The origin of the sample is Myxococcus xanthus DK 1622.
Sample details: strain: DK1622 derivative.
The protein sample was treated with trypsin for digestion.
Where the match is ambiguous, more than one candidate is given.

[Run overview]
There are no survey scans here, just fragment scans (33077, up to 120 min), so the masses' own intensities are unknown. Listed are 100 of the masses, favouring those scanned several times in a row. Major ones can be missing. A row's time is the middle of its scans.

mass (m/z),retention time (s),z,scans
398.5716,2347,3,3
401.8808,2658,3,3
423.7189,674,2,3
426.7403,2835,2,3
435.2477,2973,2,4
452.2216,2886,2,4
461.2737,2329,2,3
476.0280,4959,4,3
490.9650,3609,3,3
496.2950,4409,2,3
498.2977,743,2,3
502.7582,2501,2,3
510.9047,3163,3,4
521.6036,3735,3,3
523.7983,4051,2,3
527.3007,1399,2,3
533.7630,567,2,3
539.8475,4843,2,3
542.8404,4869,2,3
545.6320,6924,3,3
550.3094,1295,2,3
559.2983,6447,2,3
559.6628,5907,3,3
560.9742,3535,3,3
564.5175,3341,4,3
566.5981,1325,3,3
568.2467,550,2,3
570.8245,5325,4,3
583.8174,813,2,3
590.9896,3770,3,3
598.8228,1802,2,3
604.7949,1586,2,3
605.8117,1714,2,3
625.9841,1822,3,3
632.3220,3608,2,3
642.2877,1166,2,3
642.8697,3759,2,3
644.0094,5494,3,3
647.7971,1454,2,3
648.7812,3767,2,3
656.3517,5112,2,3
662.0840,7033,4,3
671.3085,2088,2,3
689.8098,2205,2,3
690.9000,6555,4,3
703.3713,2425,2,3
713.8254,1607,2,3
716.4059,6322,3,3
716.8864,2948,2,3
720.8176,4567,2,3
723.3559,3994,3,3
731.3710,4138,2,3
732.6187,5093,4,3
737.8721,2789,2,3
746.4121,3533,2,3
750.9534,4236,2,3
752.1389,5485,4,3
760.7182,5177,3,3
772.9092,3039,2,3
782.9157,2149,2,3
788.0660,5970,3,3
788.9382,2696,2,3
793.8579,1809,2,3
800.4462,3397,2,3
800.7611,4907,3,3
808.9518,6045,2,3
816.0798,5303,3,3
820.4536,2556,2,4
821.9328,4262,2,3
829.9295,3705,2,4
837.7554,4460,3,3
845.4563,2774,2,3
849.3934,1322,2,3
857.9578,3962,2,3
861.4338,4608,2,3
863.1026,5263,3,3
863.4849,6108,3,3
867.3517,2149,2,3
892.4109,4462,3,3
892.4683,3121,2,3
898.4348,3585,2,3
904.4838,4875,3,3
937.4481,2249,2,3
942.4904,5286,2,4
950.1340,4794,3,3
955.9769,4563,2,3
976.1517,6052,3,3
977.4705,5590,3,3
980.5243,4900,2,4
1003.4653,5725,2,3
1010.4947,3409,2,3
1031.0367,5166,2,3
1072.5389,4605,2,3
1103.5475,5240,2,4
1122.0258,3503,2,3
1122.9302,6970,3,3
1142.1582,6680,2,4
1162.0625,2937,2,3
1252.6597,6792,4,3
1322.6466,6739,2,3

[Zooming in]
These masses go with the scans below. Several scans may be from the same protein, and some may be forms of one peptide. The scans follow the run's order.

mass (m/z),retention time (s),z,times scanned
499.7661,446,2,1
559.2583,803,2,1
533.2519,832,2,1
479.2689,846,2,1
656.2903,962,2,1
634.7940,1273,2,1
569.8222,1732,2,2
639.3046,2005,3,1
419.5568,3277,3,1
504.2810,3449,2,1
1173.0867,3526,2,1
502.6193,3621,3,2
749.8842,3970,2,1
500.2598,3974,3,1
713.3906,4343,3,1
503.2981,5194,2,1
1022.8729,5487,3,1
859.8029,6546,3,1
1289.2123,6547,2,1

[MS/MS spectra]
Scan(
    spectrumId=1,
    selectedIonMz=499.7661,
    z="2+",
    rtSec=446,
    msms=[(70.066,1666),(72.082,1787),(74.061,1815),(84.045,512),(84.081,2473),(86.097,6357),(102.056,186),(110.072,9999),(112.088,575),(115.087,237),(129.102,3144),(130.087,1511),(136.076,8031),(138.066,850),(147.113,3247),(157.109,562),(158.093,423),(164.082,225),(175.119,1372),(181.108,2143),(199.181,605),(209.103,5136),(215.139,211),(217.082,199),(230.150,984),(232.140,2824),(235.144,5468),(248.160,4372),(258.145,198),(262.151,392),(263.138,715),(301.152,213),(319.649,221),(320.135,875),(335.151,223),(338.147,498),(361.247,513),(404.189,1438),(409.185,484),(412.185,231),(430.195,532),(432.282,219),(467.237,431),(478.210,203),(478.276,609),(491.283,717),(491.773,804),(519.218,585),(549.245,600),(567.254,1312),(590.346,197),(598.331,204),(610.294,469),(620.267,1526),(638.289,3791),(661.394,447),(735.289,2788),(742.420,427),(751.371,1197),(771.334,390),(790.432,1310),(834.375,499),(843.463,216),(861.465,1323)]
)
Suggested sequence: HAEASAAITK (confidence 0.99)
Protein: Tetratricopeptide repeat protein (MXAN_4561, Q1D3P4)
Assignments:
110.072 → imm(H)
86.097 → imm(L/I)
209.103 → b2+
248.160 → y2+
638.289 → b7+
147.113 → y1+
129.102 → y1-H2O+
84.081 → imm(K-NH3)
181.108 → a2+
74.061 → imm(T)
130.087 → y1-NH3+
861.465 → y9+
567.254 → b6+
790.432 → y8+
751.371 → b8+
230.150 → y2-H2O+
320.135 → b3-H2O+
549.245 → b6-H2O+
361.247 → y3+
84.045 → imm(E-H2O)
338.147 → b3+
409.185 → b4+
610.294 → a7+
661.394 → y7+
319.649 → b7++
432.282 → y4+
843.463 → y9-H2O+
301.152 → ASAA internal
215.139 → IT internal
478.210 → b5-H2O+
590.346 → y6+
102.056 → imm(E)

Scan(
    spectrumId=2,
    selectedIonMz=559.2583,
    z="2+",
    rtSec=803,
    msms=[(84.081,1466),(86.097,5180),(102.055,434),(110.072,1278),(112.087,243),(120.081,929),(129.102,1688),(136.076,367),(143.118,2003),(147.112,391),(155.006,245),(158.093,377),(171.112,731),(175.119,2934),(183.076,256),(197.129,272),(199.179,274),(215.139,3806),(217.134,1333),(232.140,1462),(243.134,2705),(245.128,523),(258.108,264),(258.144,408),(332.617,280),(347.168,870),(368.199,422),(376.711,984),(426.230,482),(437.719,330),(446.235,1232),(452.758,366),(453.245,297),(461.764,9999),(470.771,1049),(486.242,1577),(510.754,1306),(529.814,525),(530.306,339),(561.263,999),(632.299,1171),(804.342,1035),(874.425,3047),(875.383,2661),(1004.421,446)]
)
Suggested sequence: LEAGDADAAER (confidence 0.99)
Protein: Tetratricopeptide repeat protein (MXAN_4561, Q1D3P4)
Assignments:
86.097 → imm(L/I)
215.139 → a2+
175.119 → y1+
243.134 → b2+
875.383 → y9+
446.235 → y4+
632.299 → y6+
804.342 → y8+
561.263 → y5+
1004.421 → y10+
102.055 → imm(E)
158.093 → y1-NH3+
258.108 → EAG internal
112.087 → imm(R-NH3)

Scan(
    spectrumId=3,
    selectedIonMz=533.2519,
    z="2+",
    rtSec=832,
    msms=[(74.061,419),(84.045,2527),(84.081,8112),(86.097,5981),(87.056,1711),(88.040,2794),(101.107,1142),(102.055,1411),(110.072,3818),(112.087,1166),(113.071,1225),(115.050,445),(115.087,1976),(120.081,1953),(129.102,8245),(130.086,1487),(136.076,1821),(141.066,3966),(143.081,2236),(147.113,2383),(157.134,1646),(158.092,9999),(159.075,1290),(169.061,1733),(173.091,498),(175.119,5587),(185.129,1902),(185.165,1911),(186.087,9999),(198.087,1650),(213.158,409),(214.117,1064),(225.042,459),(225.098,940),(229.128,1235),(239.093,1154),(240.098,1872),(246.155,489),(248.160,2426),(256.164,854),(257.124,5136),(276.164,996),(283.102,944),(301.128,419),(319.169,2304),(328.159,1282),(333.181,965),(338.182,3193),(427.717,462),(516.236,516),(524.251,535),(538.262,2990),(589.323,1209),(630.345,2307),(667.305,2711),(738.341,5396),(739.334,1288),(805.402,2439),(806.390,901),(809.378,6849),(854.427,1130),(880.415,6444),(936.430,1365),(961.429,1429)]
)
Suggested sequence: NAAAAEAEYR (confidence 0.99)
Protein: Tetratricopeptide repeat protein (MXAN_4561, Q1D3P4)
Assignments:
158.092 → a2+
186.087 → b2+
809.378 → y7+
880.415 → y8+
175.119 → y1+
738.341 → y6+
257.124 → b3+
338.182 → y2+
538.262 → y4+
667.305 → y5+
84.045 → imm(E-H2O)
143.081 → AA internal
115.087 → AA-CO internal
240.098 → b3-NH3+
136.076 → imm(Y)
169.061 → b2-NH3+
87.056 → a1+
102.055 → imm(E)
328.159 → b4+
229.128 → a3+
112.087 → imm(R-NH3)
214.117 → AAA internal
524.251 → p-H2O++

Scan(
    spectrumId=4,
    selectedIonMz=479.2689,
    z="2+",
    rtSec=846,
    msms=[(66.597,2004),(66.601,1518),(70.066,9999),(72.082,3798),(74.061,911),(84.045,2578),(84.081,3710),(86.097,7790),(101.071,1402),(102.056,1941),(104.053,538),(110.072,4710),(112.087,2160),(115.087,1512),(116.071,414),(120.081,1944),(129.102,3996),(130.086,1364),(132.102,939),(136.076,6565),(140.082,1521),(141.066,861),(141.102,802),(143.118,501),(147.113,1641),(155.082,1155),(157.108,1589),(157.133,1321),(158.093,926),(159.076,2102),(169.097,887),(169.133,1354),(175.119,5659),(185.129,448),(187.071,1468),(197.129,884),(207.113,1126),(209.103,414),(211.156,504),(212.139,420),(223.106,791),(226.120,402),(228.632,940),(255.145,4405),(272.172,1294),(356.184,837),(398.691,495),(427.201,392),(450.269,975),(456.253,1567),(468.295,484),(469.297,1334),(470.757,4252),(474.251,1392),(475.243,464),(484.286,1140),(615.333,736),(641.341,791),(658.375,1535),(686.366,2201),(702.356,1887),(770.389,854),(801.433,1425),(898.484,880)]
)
Suggested sequence: RVVEMAPR (confidence 0.99)
Protein: Tetratricopeptide repeat protein (MXAN_4561, Q1D3P4)
Assignments:
70.066 → imm(P)
175.119 → y1+
255.145 → y2-NH3+
470.757 → p-NH3++
72.082 → imm(V)
84.045 → imm(E-H2O)
686.366 → b6+
112.087 → imm(R-NH3)
102.056 → imm(E)
702.356 → y6+
157.108 → y1-H2O+
658.375 → a6+
801.433 → y7+
474.251 → y4+
272.172 → y2+
484.286 → b4+
158.093 → y1-NH3+
615.333 → b5+
104.053 → imm(M)

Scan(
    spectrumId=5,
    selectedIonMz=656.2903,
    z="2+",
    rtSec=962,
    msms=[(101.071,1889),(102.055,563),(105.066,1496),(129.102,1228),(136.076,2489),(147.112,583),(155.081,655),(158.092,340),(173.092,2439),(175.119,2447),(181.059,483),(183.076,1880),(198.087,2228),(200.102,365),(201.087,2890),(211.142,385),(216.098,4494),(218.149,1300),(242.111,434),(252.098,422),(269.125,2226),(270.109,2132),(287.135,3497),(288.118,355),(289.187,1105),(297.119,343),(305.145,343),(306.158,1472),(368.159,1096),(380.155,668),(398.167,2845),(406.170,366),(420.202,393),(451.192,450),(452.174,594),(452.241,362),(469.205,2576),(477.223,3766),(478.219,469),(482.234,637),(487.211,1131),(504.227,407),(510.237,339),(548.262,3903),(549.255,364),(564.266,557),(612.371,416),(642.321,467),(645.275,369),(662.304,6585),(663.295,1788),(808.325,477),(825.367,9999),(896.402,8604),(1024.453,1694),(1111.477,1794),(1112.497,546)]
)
Suggested sequence: EASQAYNAGNMR (confidence 0.99)
Protein: Tetratricopeptide repeat protein (MXAN_4561, Q1D3P4)
Assignments:
825.367 → y7+
896.402 → y8+
662.304 → y6+
216.098 → SQ internal
548.262 → y5+
477.223 → y4+
287.135 → ASQ internal
201.087 → b2+
398.167 → b4-H2O+
469.205 → b5-H2O+
136.076 → imm(Y)
175.119 → y1+
173.092 → a2+
198.087 → SQ-H2O internal
269.125 → ASQ-H2O internal
270.109 → b3-H2O+
101.071 → imm(Q)
183.076 → b2-H2O+
1024.453 → y9+
306.158 → y2+
487.211 → b5+
102.055 → a1+
504.227 → y9-NH3++
420.202 → y3+
645.275 → y6-NH3+
406.170 → YNAG internal
200.102 → QA internal
288.118 → b3+
158.092 → y1-NH3+

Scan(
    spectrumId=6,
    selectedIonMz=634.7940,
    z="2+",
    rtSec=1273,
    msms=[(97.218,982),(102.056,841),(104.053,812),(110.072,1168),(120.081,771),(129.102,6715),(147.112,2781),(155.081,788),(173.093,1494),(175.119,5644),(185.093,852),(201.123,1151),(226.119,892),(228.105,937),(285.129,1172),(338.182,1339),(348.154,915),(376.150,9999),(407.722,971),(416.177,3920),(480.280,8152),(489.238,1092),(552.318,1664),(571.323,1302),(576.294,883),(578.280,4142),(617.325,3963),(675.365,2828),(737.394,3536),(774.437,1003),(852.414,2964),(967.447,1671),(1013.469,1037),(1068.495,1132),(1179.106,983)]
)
Suggested sequence: EATDDGQTLYR (confidence 0.99)
Protein: DNA polymerase IV (dinB, Q1D9A8)
Assignments:
175.119 → y1+
737.394 → y6+
852.414 → y7+
967.447 → y8+
552.318 → y4+
173.093 → a2+
338.182 → y2+
1068.495 → y9+
102.056 → a1+
Another precursor seems to contribute: RVTVDKDNTTVVDGVGTK [z=3] - y1+ 147.112, b5+ 571.323, y6+ 576.294, y7+ 675.365, y8+ 774.437

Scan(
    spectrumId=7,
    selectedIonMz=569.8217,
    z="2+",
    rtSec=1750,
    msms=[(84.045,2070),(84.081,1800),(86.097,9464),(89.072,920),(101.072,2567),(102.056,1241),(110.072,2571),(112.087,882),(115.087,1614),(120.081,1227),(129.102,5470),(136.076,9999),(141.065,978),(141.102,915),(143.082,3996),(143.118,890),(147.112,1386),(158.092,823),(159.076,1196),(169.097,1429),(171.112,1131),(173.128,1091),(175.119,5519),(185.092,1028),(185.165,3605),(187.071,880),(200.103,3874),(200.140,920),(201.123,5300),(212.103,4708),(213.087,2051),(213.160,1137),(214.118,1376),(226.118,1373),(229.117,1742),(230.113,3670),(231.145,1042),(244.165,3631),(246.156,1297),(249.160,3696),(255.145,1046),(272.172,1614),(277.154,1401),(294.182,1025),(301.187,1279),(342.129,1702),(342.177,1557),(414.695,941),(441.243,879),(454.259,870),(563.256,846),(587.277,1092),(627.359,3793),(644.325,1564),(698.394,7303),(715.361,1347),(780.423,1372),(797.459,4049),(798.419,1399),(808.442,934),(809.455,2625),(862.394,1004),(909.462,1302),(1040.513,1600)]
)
Suggested sequence: AAAQVAGANLPR (confidence 0.99)
Protein: Tetratricopeptide repeat protein (MXAN_4561, Q1D3P4)
Assignments:
86.097 → imm(L/I)
698.394 → y7+
175.119 → y1+
797.459 → y8+
143.082 → b2+
200.103 → AGA internal
627.359 → y6+
101.072 → imm(Q)
84.045 → imm(Q-NH3)
115.087 → a2+
272.172 → y2+
342.177 → b4+
214.118 → b3+
255.145 → y2-NH3+
112.087 → imm(R-NH3)
441.243 → b5+
158.092 → y1-NH3+

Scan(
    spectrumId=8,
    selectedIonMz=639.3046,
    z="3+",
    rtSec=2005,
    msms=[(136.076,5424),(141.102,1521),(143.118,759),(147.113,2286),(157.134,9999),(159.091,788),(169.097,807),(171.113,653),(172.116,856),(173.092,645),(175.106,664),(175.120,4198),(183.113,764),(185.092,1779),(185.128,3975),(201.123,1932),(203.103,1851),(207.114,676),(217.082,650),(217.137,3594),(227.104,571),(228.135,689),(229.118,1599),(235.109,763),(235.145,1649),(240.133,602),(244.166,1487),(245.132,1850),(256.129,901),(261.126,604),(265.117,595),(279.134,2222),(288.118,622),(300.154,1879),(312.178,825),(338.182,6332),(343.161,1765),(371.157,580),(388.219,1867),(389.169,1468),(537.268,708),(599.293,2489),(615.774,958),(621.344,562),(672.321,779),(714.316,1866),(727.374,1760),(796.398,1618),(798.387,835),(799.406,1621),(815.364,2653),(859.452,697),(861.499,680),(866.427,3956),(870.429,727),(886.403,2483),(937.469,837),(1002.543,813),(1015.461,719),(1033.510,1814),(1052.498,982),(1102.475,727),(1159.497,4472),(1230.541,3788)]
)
Suggested sequence: AITTADIAGSEATDSAEHR (confidence 0.99)
Protein: DNA polymerase IV (dinB, Q1D9A8)
Assignments:
157.134 → a2+
1159.497 → y11+
175.120 → y1+
185.128 → b2+
1230.541 → y12+
815.364 → y7+
599.293 → y5+
886.403 → y8+
300.154 → y5++
714.316 → y6+
389.169 → TTAD internal
615.774 → y12++
312.178 → y2+
672.321 → y13++
1102.475 → y10+
1015.461 → y9+
288.118 → TAD internal

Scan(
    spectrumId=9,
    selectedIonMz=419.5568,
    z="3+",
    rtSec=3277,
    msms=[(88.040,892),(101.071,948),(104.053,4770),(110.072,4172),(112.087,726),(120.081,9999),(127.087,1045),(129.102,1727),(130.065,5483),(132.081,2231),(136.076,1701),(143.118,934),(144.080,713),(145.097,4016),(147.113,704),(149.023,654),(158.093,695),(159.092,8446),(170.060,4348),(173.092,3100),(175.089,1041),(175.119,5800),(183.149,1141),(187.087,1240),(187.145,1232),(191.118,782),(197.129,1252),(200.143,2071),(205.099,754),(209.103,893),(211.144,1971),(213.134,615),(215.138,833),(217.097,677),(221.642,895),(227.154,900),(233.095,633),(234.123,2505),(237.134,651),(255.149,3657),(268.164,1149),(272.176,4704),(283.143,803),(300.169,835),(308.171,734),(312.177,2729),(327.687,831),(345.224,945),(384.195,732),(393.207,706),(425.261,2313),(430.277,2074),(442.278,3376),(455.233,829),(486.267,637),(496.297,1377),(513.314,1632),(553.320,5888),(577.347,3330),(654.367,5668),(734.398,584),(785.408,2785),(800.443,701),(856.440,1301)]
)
Suggested sequence: WLTAMTGALHR (confidence 0.99)
Protein: Tetratricopeptide repeat protein (MXAN_4561, Q1D3P4)
Assignments:
159.092 → imm(W)
553.320 → y5+
175.119 → y1+
654.367 → y6+
104.053 → imm(M)
272.176 → a2+
110.072 → imm(H)
145.097 → TA-CO internal
173.092 → TA internal
785.408 → y7+
312.177 → y2+
425.261 → y3+
496.297 → y4+
856.440 → y8+
197.129 → LT-H2O internal
187.145 → LT-CO internal
300.169 → b2+
215.138 → LT internal
327.687 → y6++
205.099 → MT-CO internal
112.087 → imm(R-NH3)
393.207 → y7++
158.093 → y1-NH3+
233.095 → MT internal
213.134 → y3++

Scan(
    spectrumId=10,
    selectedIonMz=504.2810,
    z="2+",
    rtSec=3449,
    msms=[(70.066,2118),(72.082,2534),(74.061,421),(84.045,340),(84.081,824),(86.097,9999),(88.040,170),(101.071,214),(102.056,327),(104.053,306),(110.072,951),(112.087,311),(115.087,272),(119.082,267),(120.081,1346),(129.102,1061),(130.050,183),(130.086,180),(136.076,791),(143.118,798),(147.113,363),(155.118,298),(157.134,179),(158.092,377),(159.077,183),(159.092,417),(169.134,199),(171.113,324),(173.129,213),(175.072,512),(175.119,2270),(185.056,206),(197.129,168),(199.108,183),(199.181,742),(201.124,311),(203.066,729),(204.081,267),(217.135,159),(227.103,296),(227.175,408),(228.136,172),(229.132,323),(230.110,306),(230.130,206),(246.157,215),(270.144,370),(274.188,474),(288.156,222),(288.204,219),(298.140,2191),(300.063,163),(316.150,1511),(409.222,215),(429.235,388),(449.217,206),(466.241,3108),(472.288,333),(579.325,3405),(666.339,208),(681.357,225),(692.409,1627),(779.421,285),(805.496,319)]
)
Suggested sequence: DSLLLGYAR (confidence 0.99)
Protein: Tetratricopeptide repeat protein (MXAN_4561, Q1D3P4)
Assignments:
86.097 → imm(L/I)
579.325 → y5+
466.241 → y4+
175.119 → y1+
298.140 → b3-H2O+
692.409 → y6+
316.150 → b3+
143.118 → LG-CO internal
136.076 → imm(Y)
199.181 → LL-CO internal
203.066 → b2+
175.072 → a2+
227.175 → LL internal
429.235 → b4+
158.092 → y1-NH3+
171.113 → LG internal
229.132 → y2-NH3+
805.496 → y7+
112.087 → imm(R-NH3)
201.124 → SL internal
288.156 → a3+
246.157 → y2+
409.222 → y3+
173.129 → SL-CO internal
185.056 → b2-H2O+
449.217 → y4-NH3+
88.040 → a1+

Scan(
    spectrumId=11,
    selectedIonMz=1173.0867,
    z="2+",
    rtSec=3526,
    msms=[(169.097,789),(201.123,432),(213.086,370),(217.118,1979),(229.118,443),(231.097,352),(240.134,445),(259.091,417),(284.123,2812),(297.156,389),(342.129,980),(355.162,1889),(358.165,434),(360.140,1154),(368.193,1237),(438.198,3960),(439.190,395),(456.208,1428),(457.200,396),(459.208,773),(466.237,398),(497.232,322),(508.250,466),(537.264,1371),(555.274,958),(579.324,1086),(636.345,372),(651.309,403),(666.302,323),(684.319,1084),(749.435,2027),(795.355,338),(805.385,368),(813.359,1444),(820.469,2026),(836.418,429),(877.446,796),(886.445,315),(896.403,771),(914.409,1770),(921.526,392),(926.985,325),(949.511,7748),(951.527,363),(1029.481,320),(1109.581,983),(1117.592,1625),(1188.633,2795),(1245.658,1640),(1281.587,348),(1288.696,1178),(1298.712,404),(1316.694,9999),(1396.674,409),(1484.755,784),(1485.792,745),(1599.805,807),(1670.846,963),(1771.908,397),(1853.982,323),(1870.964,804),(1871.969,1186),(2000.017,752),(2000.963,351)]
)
Suggested sequence: LQSLHGLAEPAAGAPADATVEETP (confidence 0.98)
Protein: Tetratricopeptide repeat protein (MXAN_4561, Q1D3P4)
Assignments:
1316.694 → b14+
949.511 → b9+
284.123 → PAD internal
1188.633 → b12+
749.435 → b7+
820.469 → b8+
217.118 → y2+
355.162 → APAD internal
914.409 → y9-H2O+
1245.658 → b13+
1117.592 → b11+
456.208 → PADAT internal
368.193 → PAAGA internal
1871.969 → b20+ isotope
1288.696 → a14+
360.140 → EET internal
579.324 → b5+
342.129 → EET-H2O internal
1670.846 → b18+
555.274 → PADATV internal
1599.805 → b17+
1870.964 → b20+
877.446 → b19-H2O++
169.097 → PA internal
459.208 → TVEE internal
2000.017 → b21+
240.134 → PAA internal
229.118 → VE internal
201.123 → SL internal
259.091 → EE internal
1396.674 → y15+
466.237 → QSLH internal
1771.908 → b19+
457.200 → y4-H2O+
297.156 → PAAG internal
636.345 → b6+
213.086 → ET-H2O internal
231.097 → ET internal
1281.587 → y14-H2O+
926.985 → b20-H2O++
1029.481 → y10+
886.445 → b19++

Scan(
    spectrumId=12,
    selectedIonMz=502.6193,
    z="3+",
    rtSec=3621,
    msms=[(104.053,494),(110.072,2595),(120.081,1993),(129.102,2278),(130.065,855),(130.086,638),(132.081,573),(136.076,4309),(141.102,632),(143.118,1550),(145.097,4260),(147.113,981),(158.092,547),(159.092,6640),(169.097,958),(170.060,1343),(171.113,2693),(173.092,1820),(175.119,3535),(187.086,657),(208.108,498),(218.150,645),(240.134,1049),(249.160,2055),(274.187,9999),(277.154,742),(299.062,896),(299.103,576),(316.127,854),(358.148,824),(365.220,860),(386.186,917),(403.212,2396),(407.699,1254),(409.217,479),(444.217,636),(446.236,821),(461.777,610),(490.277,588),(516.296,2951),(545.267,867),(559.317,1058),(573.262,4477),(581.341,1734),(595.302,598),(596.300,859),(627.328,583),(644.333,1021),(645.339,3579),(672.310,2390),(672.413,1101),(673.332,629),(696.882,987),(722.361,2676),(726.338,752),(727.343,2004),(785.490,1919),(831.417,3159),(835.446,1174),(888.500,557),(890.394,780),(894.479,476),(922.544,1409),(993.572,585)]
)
Suggested sequence: LGSSPAAHLLLGDVR (confidence 0.99)
Protein: Tetratricopeptide repeat protein (MXAN_4561, Q1D3P4)
Assignments:
274.187 → y2+
175.119 → y1+
171.113 → b2+
110.072 → imm(H)
785.490 → y7+
581.341 → y11++
143.118 → a2+
922.544 → y8+
672.413 → y6+
559.317 → y5+
240.134 → b3-H2O+
696.882 → y14++
446.236 → y4+
461.777 → y8++
490.277 → PAAHL internal
993.572 → y9+
158.092 → y1-NH3+

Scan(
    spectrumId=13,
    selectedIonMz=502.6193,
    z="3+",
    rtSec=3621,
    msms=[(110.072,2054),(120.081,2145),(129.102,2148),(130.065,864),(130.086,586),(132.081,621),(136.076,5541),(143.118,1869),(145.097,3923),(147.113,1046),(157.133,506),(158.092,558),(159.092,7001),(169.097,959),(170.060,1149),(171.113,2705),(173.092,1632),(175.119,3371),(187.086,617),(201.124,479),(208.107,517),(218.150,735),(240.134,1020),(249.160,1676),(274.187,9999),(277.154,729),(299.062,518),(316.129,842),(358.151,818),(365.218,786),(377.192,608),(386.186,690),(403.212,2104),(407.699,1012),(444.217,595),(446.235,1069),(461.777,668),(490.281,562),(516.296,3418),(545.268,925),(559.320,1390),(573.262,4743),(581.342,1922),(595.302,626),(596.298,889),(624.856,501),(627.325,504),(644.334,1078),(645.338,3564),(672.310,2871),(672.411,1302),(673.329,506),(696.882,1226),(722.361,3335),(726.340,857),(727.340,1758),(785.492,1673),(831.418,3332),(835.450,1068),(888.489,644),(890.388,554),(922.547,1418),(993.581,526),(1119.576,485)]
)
Same precursor as scan 12 and at about the same time. The peaks in common include scan 12's y4+, y5+, y7+, y8+, y8++, y9+, y11++ and y14++.
Suggested sequence: LGSSPAAHLLLGDVR (confidence 0.99)
Protein: Tetratricopeptide repeat protein (MXAN_4561, Q1D3P4)
Assignments:
274.187 → y2+
175.119 → y1+
171.113 → b2+
110.072 → imm(H)
581.342 → y11++
143.118 → a2+
785.492 → y7+
922.547 → y8+
559.320 → y5+
696.882 → y14++
446.235 → y4+
240.134 → b3-H2O+
461.777 → y8++
377.192 → PAAH internal
490.281 → PAAHL internal
158.092 → y1-NH3+
993.581 → y9+
624.856 → y12++

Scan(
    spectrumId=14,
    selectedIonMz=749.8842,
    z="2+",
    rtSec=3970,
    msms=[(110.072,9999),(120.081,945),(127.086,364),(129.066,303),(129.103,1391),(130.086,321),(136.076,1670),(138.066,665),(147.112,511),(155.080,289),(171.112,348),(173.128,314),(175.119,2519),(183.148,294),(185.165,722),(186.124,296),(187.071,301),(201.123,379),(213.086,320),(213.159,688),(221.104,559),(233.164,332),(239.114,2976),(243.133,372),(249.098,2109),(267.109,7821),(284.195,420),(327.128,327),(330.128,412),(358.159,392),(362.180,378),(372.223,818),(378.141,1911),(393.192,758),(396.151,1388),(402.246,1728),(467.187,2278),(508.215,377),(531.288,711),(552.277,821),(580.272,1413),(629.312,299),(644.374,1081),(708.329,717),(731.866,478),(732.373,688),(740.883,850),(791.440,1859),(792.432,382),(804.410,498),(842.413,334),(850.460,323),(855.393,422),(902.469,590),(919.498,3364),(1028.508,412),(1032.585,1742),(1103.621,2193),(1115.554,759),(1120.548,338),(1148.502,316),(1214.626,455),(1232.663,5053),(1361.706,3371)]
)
Suggested sequence: HEEAIQFLEGAVR (confidence 0.99)
Protein: Tetratricopeptide repeat protein (MXAN_4561, Q1D3P4)
Assignments:
110.072 → imm(H)
267.109 → b2+
1232.663 → y11+
1361.706 → y12+
919.498 → y8+
239.114 → a2+
175.119 → y1+
467.187 → b4+
1103.621 → y10+
249.098 → b2-H2O+
378.141 → b3-H2O+
791.440 → y7+
1032.585 → y9+
402.246 → y4+
580.272 → b5+
396.151 → b3+
644.374 → y6+
120.081 → imm(F)
740.883 → p-H2O++
552.277 → a5+
708.329 → b6+
531.288 → y5+
902.469 → y8-NH3+
855.393 → b7+
330.128 → EEA internal
243.133 → LE internal
171.112 → AV internal
129.066 → GA internal
187.071 → EG internal

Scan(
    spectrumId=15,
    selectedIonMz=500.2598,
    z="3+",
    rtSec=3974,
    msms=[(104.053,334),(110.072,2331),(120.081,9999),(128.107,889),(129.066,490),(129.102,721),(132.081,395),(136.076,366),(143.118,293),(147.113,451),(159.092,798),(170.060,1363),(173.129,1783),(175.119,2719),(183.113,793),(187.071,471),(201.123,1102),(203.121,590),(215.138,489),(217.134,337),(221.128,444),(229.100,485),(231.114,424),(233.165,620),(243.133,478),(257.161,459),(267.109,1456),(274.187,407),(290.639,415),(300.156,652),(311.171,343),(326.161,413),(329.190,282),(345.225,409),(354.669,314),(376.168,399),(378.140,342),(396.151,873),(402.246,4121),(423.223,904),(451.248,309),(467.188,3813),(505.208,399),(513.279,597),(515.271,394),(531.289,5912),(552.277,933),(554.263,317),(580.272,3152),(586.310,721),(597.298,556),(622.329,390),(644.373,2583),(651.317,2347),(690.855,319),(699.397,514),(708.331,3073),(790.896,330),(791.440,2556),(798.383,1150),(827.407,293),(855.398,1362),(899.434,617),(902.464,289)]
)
Same neutral mass as scan 14, at another charge and at about the same time. The peaks in common include that scan's b5+, b6+, b7+, y1+, y4+, y5+, y6+ and y7+.
Suggested sequence: HEEAIQFLEGAVR (confidence 0.99)
Protein: Tetratricopeptide repeat protein (MXAN_4561, Q1D3P4)
Assignments:
120.081 → imm(F)
531.289 → y5+
402.246 → y4+
467.188 → b4+
580.272 → b5+
708.331 → b6+
175.119 → y1+
644.373 → y6+
791.440 → y7+
110.072 → imm(H)
267.109 → b2+
855.398 → b7+
552.277 → a5+
396.151 → b3+
300.156 → LEG internal
513.279 → y5-H2O+
129.066 → GA internal
215.138 → LE-CO internal
243.133 → LE internal
187.071 → EG internal
257.161 → y2-NH3+
290.639 → b5++
345.225 → y3+
274.187 → y2+
378.140 → b3-H2O+
354.669 → b6++
451.248 → y8-H2O++
827.407 → a7+
902.464 → y8-NH3+
Another precursor seems to contribute: VTFPMFEK [z=2] - y1+ 147.113, b2+ 201.123, y3+ 423.223, y4+ 554.263, y5+ 651.317, y6+ 798.383, y7+ 899.434

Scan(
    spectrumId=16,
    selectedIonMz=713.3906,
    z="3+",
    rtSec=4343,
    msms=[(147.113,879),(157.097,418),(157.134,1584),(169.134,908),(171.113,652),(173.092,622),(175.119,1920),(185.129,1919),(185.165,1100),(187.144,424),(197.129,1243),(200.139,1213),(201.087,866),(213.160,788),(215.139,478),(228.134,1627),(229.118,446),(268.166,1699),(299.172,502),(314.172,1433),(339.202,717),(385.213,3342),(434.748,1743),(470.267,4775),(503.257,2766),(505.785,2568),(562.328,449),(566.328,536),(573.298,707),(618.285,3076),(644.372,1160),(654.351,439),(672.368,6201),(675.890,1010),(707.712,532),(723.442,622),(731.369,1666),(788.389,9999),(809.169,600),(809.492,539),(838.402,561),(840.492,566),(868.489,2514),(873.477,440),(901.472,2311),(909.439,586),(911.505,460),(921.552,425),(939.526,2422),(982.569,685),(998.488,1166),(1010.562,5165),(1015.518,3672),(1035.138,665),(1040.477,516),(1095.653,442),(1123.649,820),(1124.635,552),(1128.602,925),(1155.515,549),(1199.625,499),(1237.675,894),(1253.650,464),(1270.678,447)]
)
Suggested sequence: RLESSVPVAALNLGIDAQER (confidence 0.99)
Protein: Tetratricopeptide repeat protein (MXAN_4561, Q1D3P4)
Assignments:
788.389 → y7+
672.368 → b6+
1010.562 → b10+
470.267 → b9++
1015.518 → y9+
385.213 → b7++
618.285 → y5+
503.257 → y4+
505.785 → b10++
868.489 → b8+
939.526 → b9+
901.472 → y8+
175.119 → y1+
185.129 → AL internal
434.748 → b8++
268.166 → PVA internal
731.369 → y6+
228.134 → LN internal
157.134 → AL-CO internal
197.129 → VP internal
200.139 → LN-CO internal
998.488 → y9-NH3+
644.372 → a6+
675.890 → b13++
1128.602 → y10+
169.134 → VP-CO internal
1123.649 → b11+
339.202 → PVAA internal
573.298 → b5+
982.569 → a10+
171.113 → VA internal
840.492 → a8+
566.328 → PVAALN internal
707.712 → p-NH3+++
299.172 → ALN internal
1253.650 → y12-NH3+
562.328 → b11++
1270.678 → y12+
229.118 → ID internal
1095.653 → a11+
654.351 → b6-H2O+

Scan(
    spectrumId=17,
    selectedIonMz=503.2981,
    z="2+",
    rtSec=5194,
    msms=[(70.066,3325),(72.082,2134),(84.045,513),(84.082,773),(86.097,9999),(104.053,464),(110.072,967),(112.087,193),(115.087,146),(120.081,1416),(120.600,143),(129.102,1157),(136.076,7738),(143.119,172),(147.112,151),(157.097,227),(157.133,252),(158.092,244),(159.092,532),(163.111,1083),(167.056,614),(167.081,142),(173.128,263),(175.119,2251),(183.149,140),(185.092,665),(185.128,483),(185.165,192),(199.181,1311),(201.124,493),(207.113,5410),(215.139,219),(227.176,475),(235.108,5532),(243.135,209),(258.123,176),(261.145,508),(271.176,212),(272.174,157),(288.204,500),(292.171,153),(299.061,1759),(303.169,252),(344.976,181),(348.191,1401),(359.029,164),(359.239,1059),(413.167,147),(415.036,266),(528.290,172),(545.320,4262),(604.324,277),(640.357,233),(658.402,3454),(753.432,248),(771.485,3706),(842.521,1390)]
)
Suggested sequence: YALLWALR (confidence 0.99)
Protein: Glycosyl transferase, group 2 family protein (MXAN_0876, Q1DDY6)
Assignments:
86.097 → imm(L/I)
136.076 → imm(Y)
235.108 → b2+
207.113 → a2+
545.320 → y4+
771.485 → y6+
658.402 → y5+
175.119 → y1+
348.191 → b3+
842.521 → y7+
199.181 → LL-CO internal
359.239 → y3+
159.092 → imm(W)
288.204 → y2+
185.128 → AL internal
227.176 → LL internal
157.133 → AL-CO internal
158.092 → y1-NH3+
271.176 → y2-NH3+
112.087 → imm(R-NH3)
258.123 → WA internal
528.290 → y4-NH3+

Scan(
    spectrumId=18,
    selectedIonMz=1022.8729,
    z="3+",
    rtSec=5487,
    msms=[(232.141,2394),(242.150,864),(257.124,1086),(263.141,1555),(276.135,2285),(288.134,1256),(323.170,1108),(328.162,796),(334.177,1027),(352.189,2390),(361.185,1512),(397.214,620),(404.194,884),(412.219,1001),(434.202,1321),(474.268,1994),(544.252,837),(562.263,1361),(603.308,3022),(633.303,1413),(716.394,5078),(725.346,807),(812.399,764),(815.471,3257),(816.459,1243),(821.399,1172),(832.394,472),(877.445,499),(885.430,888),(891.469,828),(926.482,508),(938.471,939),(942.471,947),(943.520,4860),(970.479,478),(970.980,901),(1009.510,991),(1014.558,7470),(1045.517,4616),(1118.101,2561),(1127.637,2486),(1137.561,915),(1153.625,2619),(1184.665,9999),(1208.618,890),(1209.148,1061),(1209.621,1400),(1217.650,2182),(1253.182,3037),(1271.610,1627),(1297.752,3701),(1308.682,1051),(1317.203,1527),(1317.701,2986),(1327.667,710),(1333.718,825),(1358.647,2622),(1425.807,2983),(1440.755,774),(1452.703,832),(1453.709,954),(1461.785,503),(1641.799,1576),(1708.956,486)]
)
Suggested sequence: ASFQQAQAGRPESPSVQLGLAQVLELEGR (confidence 0.99)
Protein: Tetratricopeptide repeat protein (MXAN_4561, Q1D3P4)
Assignments:
1184.665 → y11+
1014.558 → y9+
716.394 → y6+
943.520 → y8+
1045.517 → b10+
1297.752 → y12+
815.471 → y7+
1253.182 → y24++
603.308 → y5+
1317.701 → y25++ isotope
1425.807 → y13+
1358.647 → b13+
1153.625 → y22++
1118.101 → y21++
1127.637 → y10+
232.141 → y2+
276.135 → FQ internal
1217.650 → y23++
474.268 → y4+
1271.610 → b12+
1641.799 → b16+
1317.203 → y25++
361.185 → y3+
633.303 → b6+
562.263 → b5+
434.202 → b4+
288.134 → b3-H2O+
821.399 → b16++
257.124 → QQ internal
1209.148 → y23-NH3++
1308.682 → y25-NH3++
412.219 → PSVQ internal
970.980 → b19++ isotope
885.430 → b17++
404.194 → FQQ internal
242.150 → QL internal
544.252 → b5-H2O+
328.162 → QQA internal
812.399 → b16-H2O++
926.482 → y8-NH3+
1708.956 → y16+
970.479 → b19++
832.394 → b8+

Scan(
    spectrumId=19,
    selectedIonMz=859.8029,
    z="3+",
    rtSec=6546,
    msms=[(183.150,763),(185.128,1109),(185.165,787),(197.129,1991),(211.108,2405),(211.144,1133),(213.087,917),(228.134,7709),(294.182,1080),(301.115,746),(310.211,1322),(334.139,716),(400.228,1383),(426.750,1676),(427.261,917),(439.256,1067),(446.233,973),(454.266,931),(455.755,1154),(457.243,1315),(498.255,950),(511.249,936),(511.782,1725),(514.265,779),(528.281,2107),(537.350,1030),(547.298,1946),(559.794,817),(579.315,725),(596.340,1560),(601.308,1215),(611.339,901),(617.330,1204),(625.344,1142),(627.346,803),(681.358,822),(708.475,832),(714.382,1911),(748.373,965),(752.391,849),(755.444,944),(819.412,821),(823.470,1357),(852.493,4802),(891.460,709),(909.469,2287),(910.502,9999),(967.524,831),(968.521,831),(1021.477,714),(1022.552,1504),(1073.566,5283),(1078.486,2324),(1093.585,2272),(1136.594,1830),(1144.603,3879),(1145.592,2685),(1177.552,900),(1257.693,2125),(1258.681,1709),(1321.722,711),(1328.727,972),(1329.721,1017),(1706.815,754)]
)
Suggested sequence: VQPVLTANPSELALAYPVSVAYFK (confidence 0.99)
Protein: Tetratricopeptide repeat protein (MXAN_4561, Q1D3P4)
Assignments:
910.502 → y8+
228.134 → b2+
1073.566 → y9+
1144.603 → y10+
211.108 → b2-NH3+
1257.693 → y11+
528.281 → y4+
197.129 → PV internal
714.382 → y6+
1136.594 → b11+
596.340 → PVLTAN internal
823.470 → b8+
310.211 → PVL internal
457.243 → y3+
617.330 → PVSVAY internal
455.755 → y8++
185.128 → LA internal
294.182 → y2+
1329.721 → y12+ isotope
1328.727 → y12+
498.255 → PSELA internal
454.266 → PVSVA internal
611.339 → PSELAL internal
627.346 → y5+

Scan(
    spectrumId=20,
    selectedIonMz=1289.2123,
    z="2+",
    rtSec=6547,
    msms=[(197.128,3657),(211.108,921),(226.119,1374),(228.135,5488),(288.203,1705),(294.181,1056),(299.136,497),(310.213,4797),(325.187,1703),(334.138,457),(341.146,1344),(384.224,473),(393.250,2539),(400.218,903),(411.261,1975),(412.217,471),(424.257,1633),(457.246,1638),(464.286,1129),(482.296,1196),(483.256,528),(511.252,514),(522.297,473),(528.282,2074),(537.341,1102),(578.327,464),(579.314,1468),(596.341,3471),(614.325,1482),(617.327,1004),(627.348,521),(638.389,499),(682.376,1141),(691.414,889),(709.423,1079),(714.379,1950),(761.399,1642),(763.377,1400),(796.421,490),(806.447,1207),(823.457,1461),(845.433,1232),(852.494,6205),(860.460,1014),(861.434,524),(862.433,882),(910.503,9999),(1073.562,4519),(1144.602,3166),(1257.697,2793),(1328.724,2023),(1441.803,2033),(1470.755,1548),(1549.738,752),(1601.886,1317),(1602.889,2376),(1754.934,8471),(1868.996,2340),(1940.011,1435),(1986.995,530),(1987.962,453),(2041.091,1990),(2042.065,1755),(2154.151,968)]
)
Same neutral mass as scan 19, at another charge and at about the same time. Recurring here: that scan's y4+, y5+, y6+, y8+, y9+, y10+, y11+ and y12+.
Suggested sequence: VQPVLTANPSELALAYPVSVAYFK (confidence 0.90)
Protein: Tetratricopeptide repeat protein (MXAN_4561, Q1D3P4)
Assignments:
910.503 → y8+
1754.934 → y16+
228.135 → b2+
310.213 → PVL internal
1073.562 → y9+
197.128 → PV internal
596.341 → PVLTAN internal
1144.602 → y10+
1257.697 → y11+
1868.996 → y17+
528.282 → y4+
1441.803 → y13+
1328.724 → y12+
2041.091 → y19+
411.261 → PVLT internal
714.379 → y6+
325.187 → b3+
457.246 → y3+
424.257 → b4+
823.457 → b8+
1940.011 → y18+
226.119 → QP internal
806.447 → b8-NH3+
482.296 → PVLTA internal
537.341 → b5+
709.423 → b7+
294.181 → y2+
617.327 → PVSVAY internal
2154.151 → y20+
211.108 → b2-NH3+
400.218 → LTAN internal
691.414 → b7-H2O+
627.348 → y5+
511.252 → y4-NH3+
638.389 → b6+
299.136 → NPS internal
796.421 → y7-NH3+

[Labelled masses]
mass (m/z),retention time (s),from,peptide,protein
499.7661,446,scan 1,HAEASAAITK,Tetratricopeptide repeat protein (Q1D3P4)
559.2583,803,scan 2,LEAGDADAAER,Tetratricopeptide repeat protein (Q1D3P4)
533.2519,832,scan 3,NAAAAEAEYR,Tetratricopeptide repeat protein (Q1D3P4)
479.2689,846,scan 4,RVVEMAPR,Tetratricopeptide repeat protein (Q1D3P4)
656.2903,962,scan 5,EASQAYNAGNMR,Tetratricopeptide repeat protein (Q1D3P4)
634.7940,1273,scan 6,EATDDGQTLYR,dinB
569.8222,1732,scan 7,AAAQVAGANLPR,Tetratricopeptide repeat protein (Q1D3P4)
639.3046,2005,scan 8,AITTADIAGSEATDSAEHR,dinB
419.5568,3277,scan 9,WLTAMTGALHR,Tetratricopeptide repeat protein (Q1D3P4)
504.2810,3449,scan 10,DSLLLGYAR,Tetratricopeptide repeat protein (Q1D3P4)
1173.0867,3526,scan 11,LQSLHGLAEPAAGAPADATVEETP,Tetratricopeptide repeat protein (Q1D3P4)
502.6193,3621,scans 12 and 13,LGSSPAAHLLLGDVR,Tetratricopeptide repeat protein (Q1D3P4)
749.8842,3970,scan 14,HEEAIQFLEGAVR,Tetratricopeptide repeat protein (Q1D3P4)
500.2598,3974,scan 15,HEEAIQFLEGAVR,Tetratricopeptide repeat protein (Q1D3P4)
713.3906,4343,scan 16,RLESSVPVAALNLGIDAQER,Tetratricopeptide repeat protein (Q1D3P4)
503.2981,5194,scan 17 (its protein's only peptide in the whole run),YALLWALR,"Glycosyl transferase, group 2 family protein (Q1DDY6) (rests on one peptide)"
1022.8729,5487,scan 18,ASFQQAQAGRPESPSVQLGLAQVLELEGR,Tetratricopeptide repeat protein (Q1D3P4)
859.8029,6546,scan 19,VQPVLTANPSELALAYPVSVAYFK,Tetratricopeptide repeat protein (Q1D3P4)
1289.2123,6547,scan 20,VQPVLTANPSELALAYPVSVAYFK,Tetratricopeptide repeat protein (Q1D3P4)

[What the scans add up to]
- Scans 1, 2, 3, 4, 5, 7, 9, 10, 11, 12, 13, 14, 15, 16, 18, 19 and 20: 14 peptides of Tetratricopeptide repeat protein (MXAN_4561, Q1D3P4). These scans cover residues 111-134, 217-245, 293-307, 312-321, 347-359, 390-397, 509-517, 575-586, 596-606, 640-649, 698-708, 710-721, 763-782 and 815-838 of its 838 residues.
- Scans 6 and 8: 2 peptides of DNA polymerase IV (dinB, Q1D9A8). These scans cover residues 307-317 and 376-394 of its 406 residues.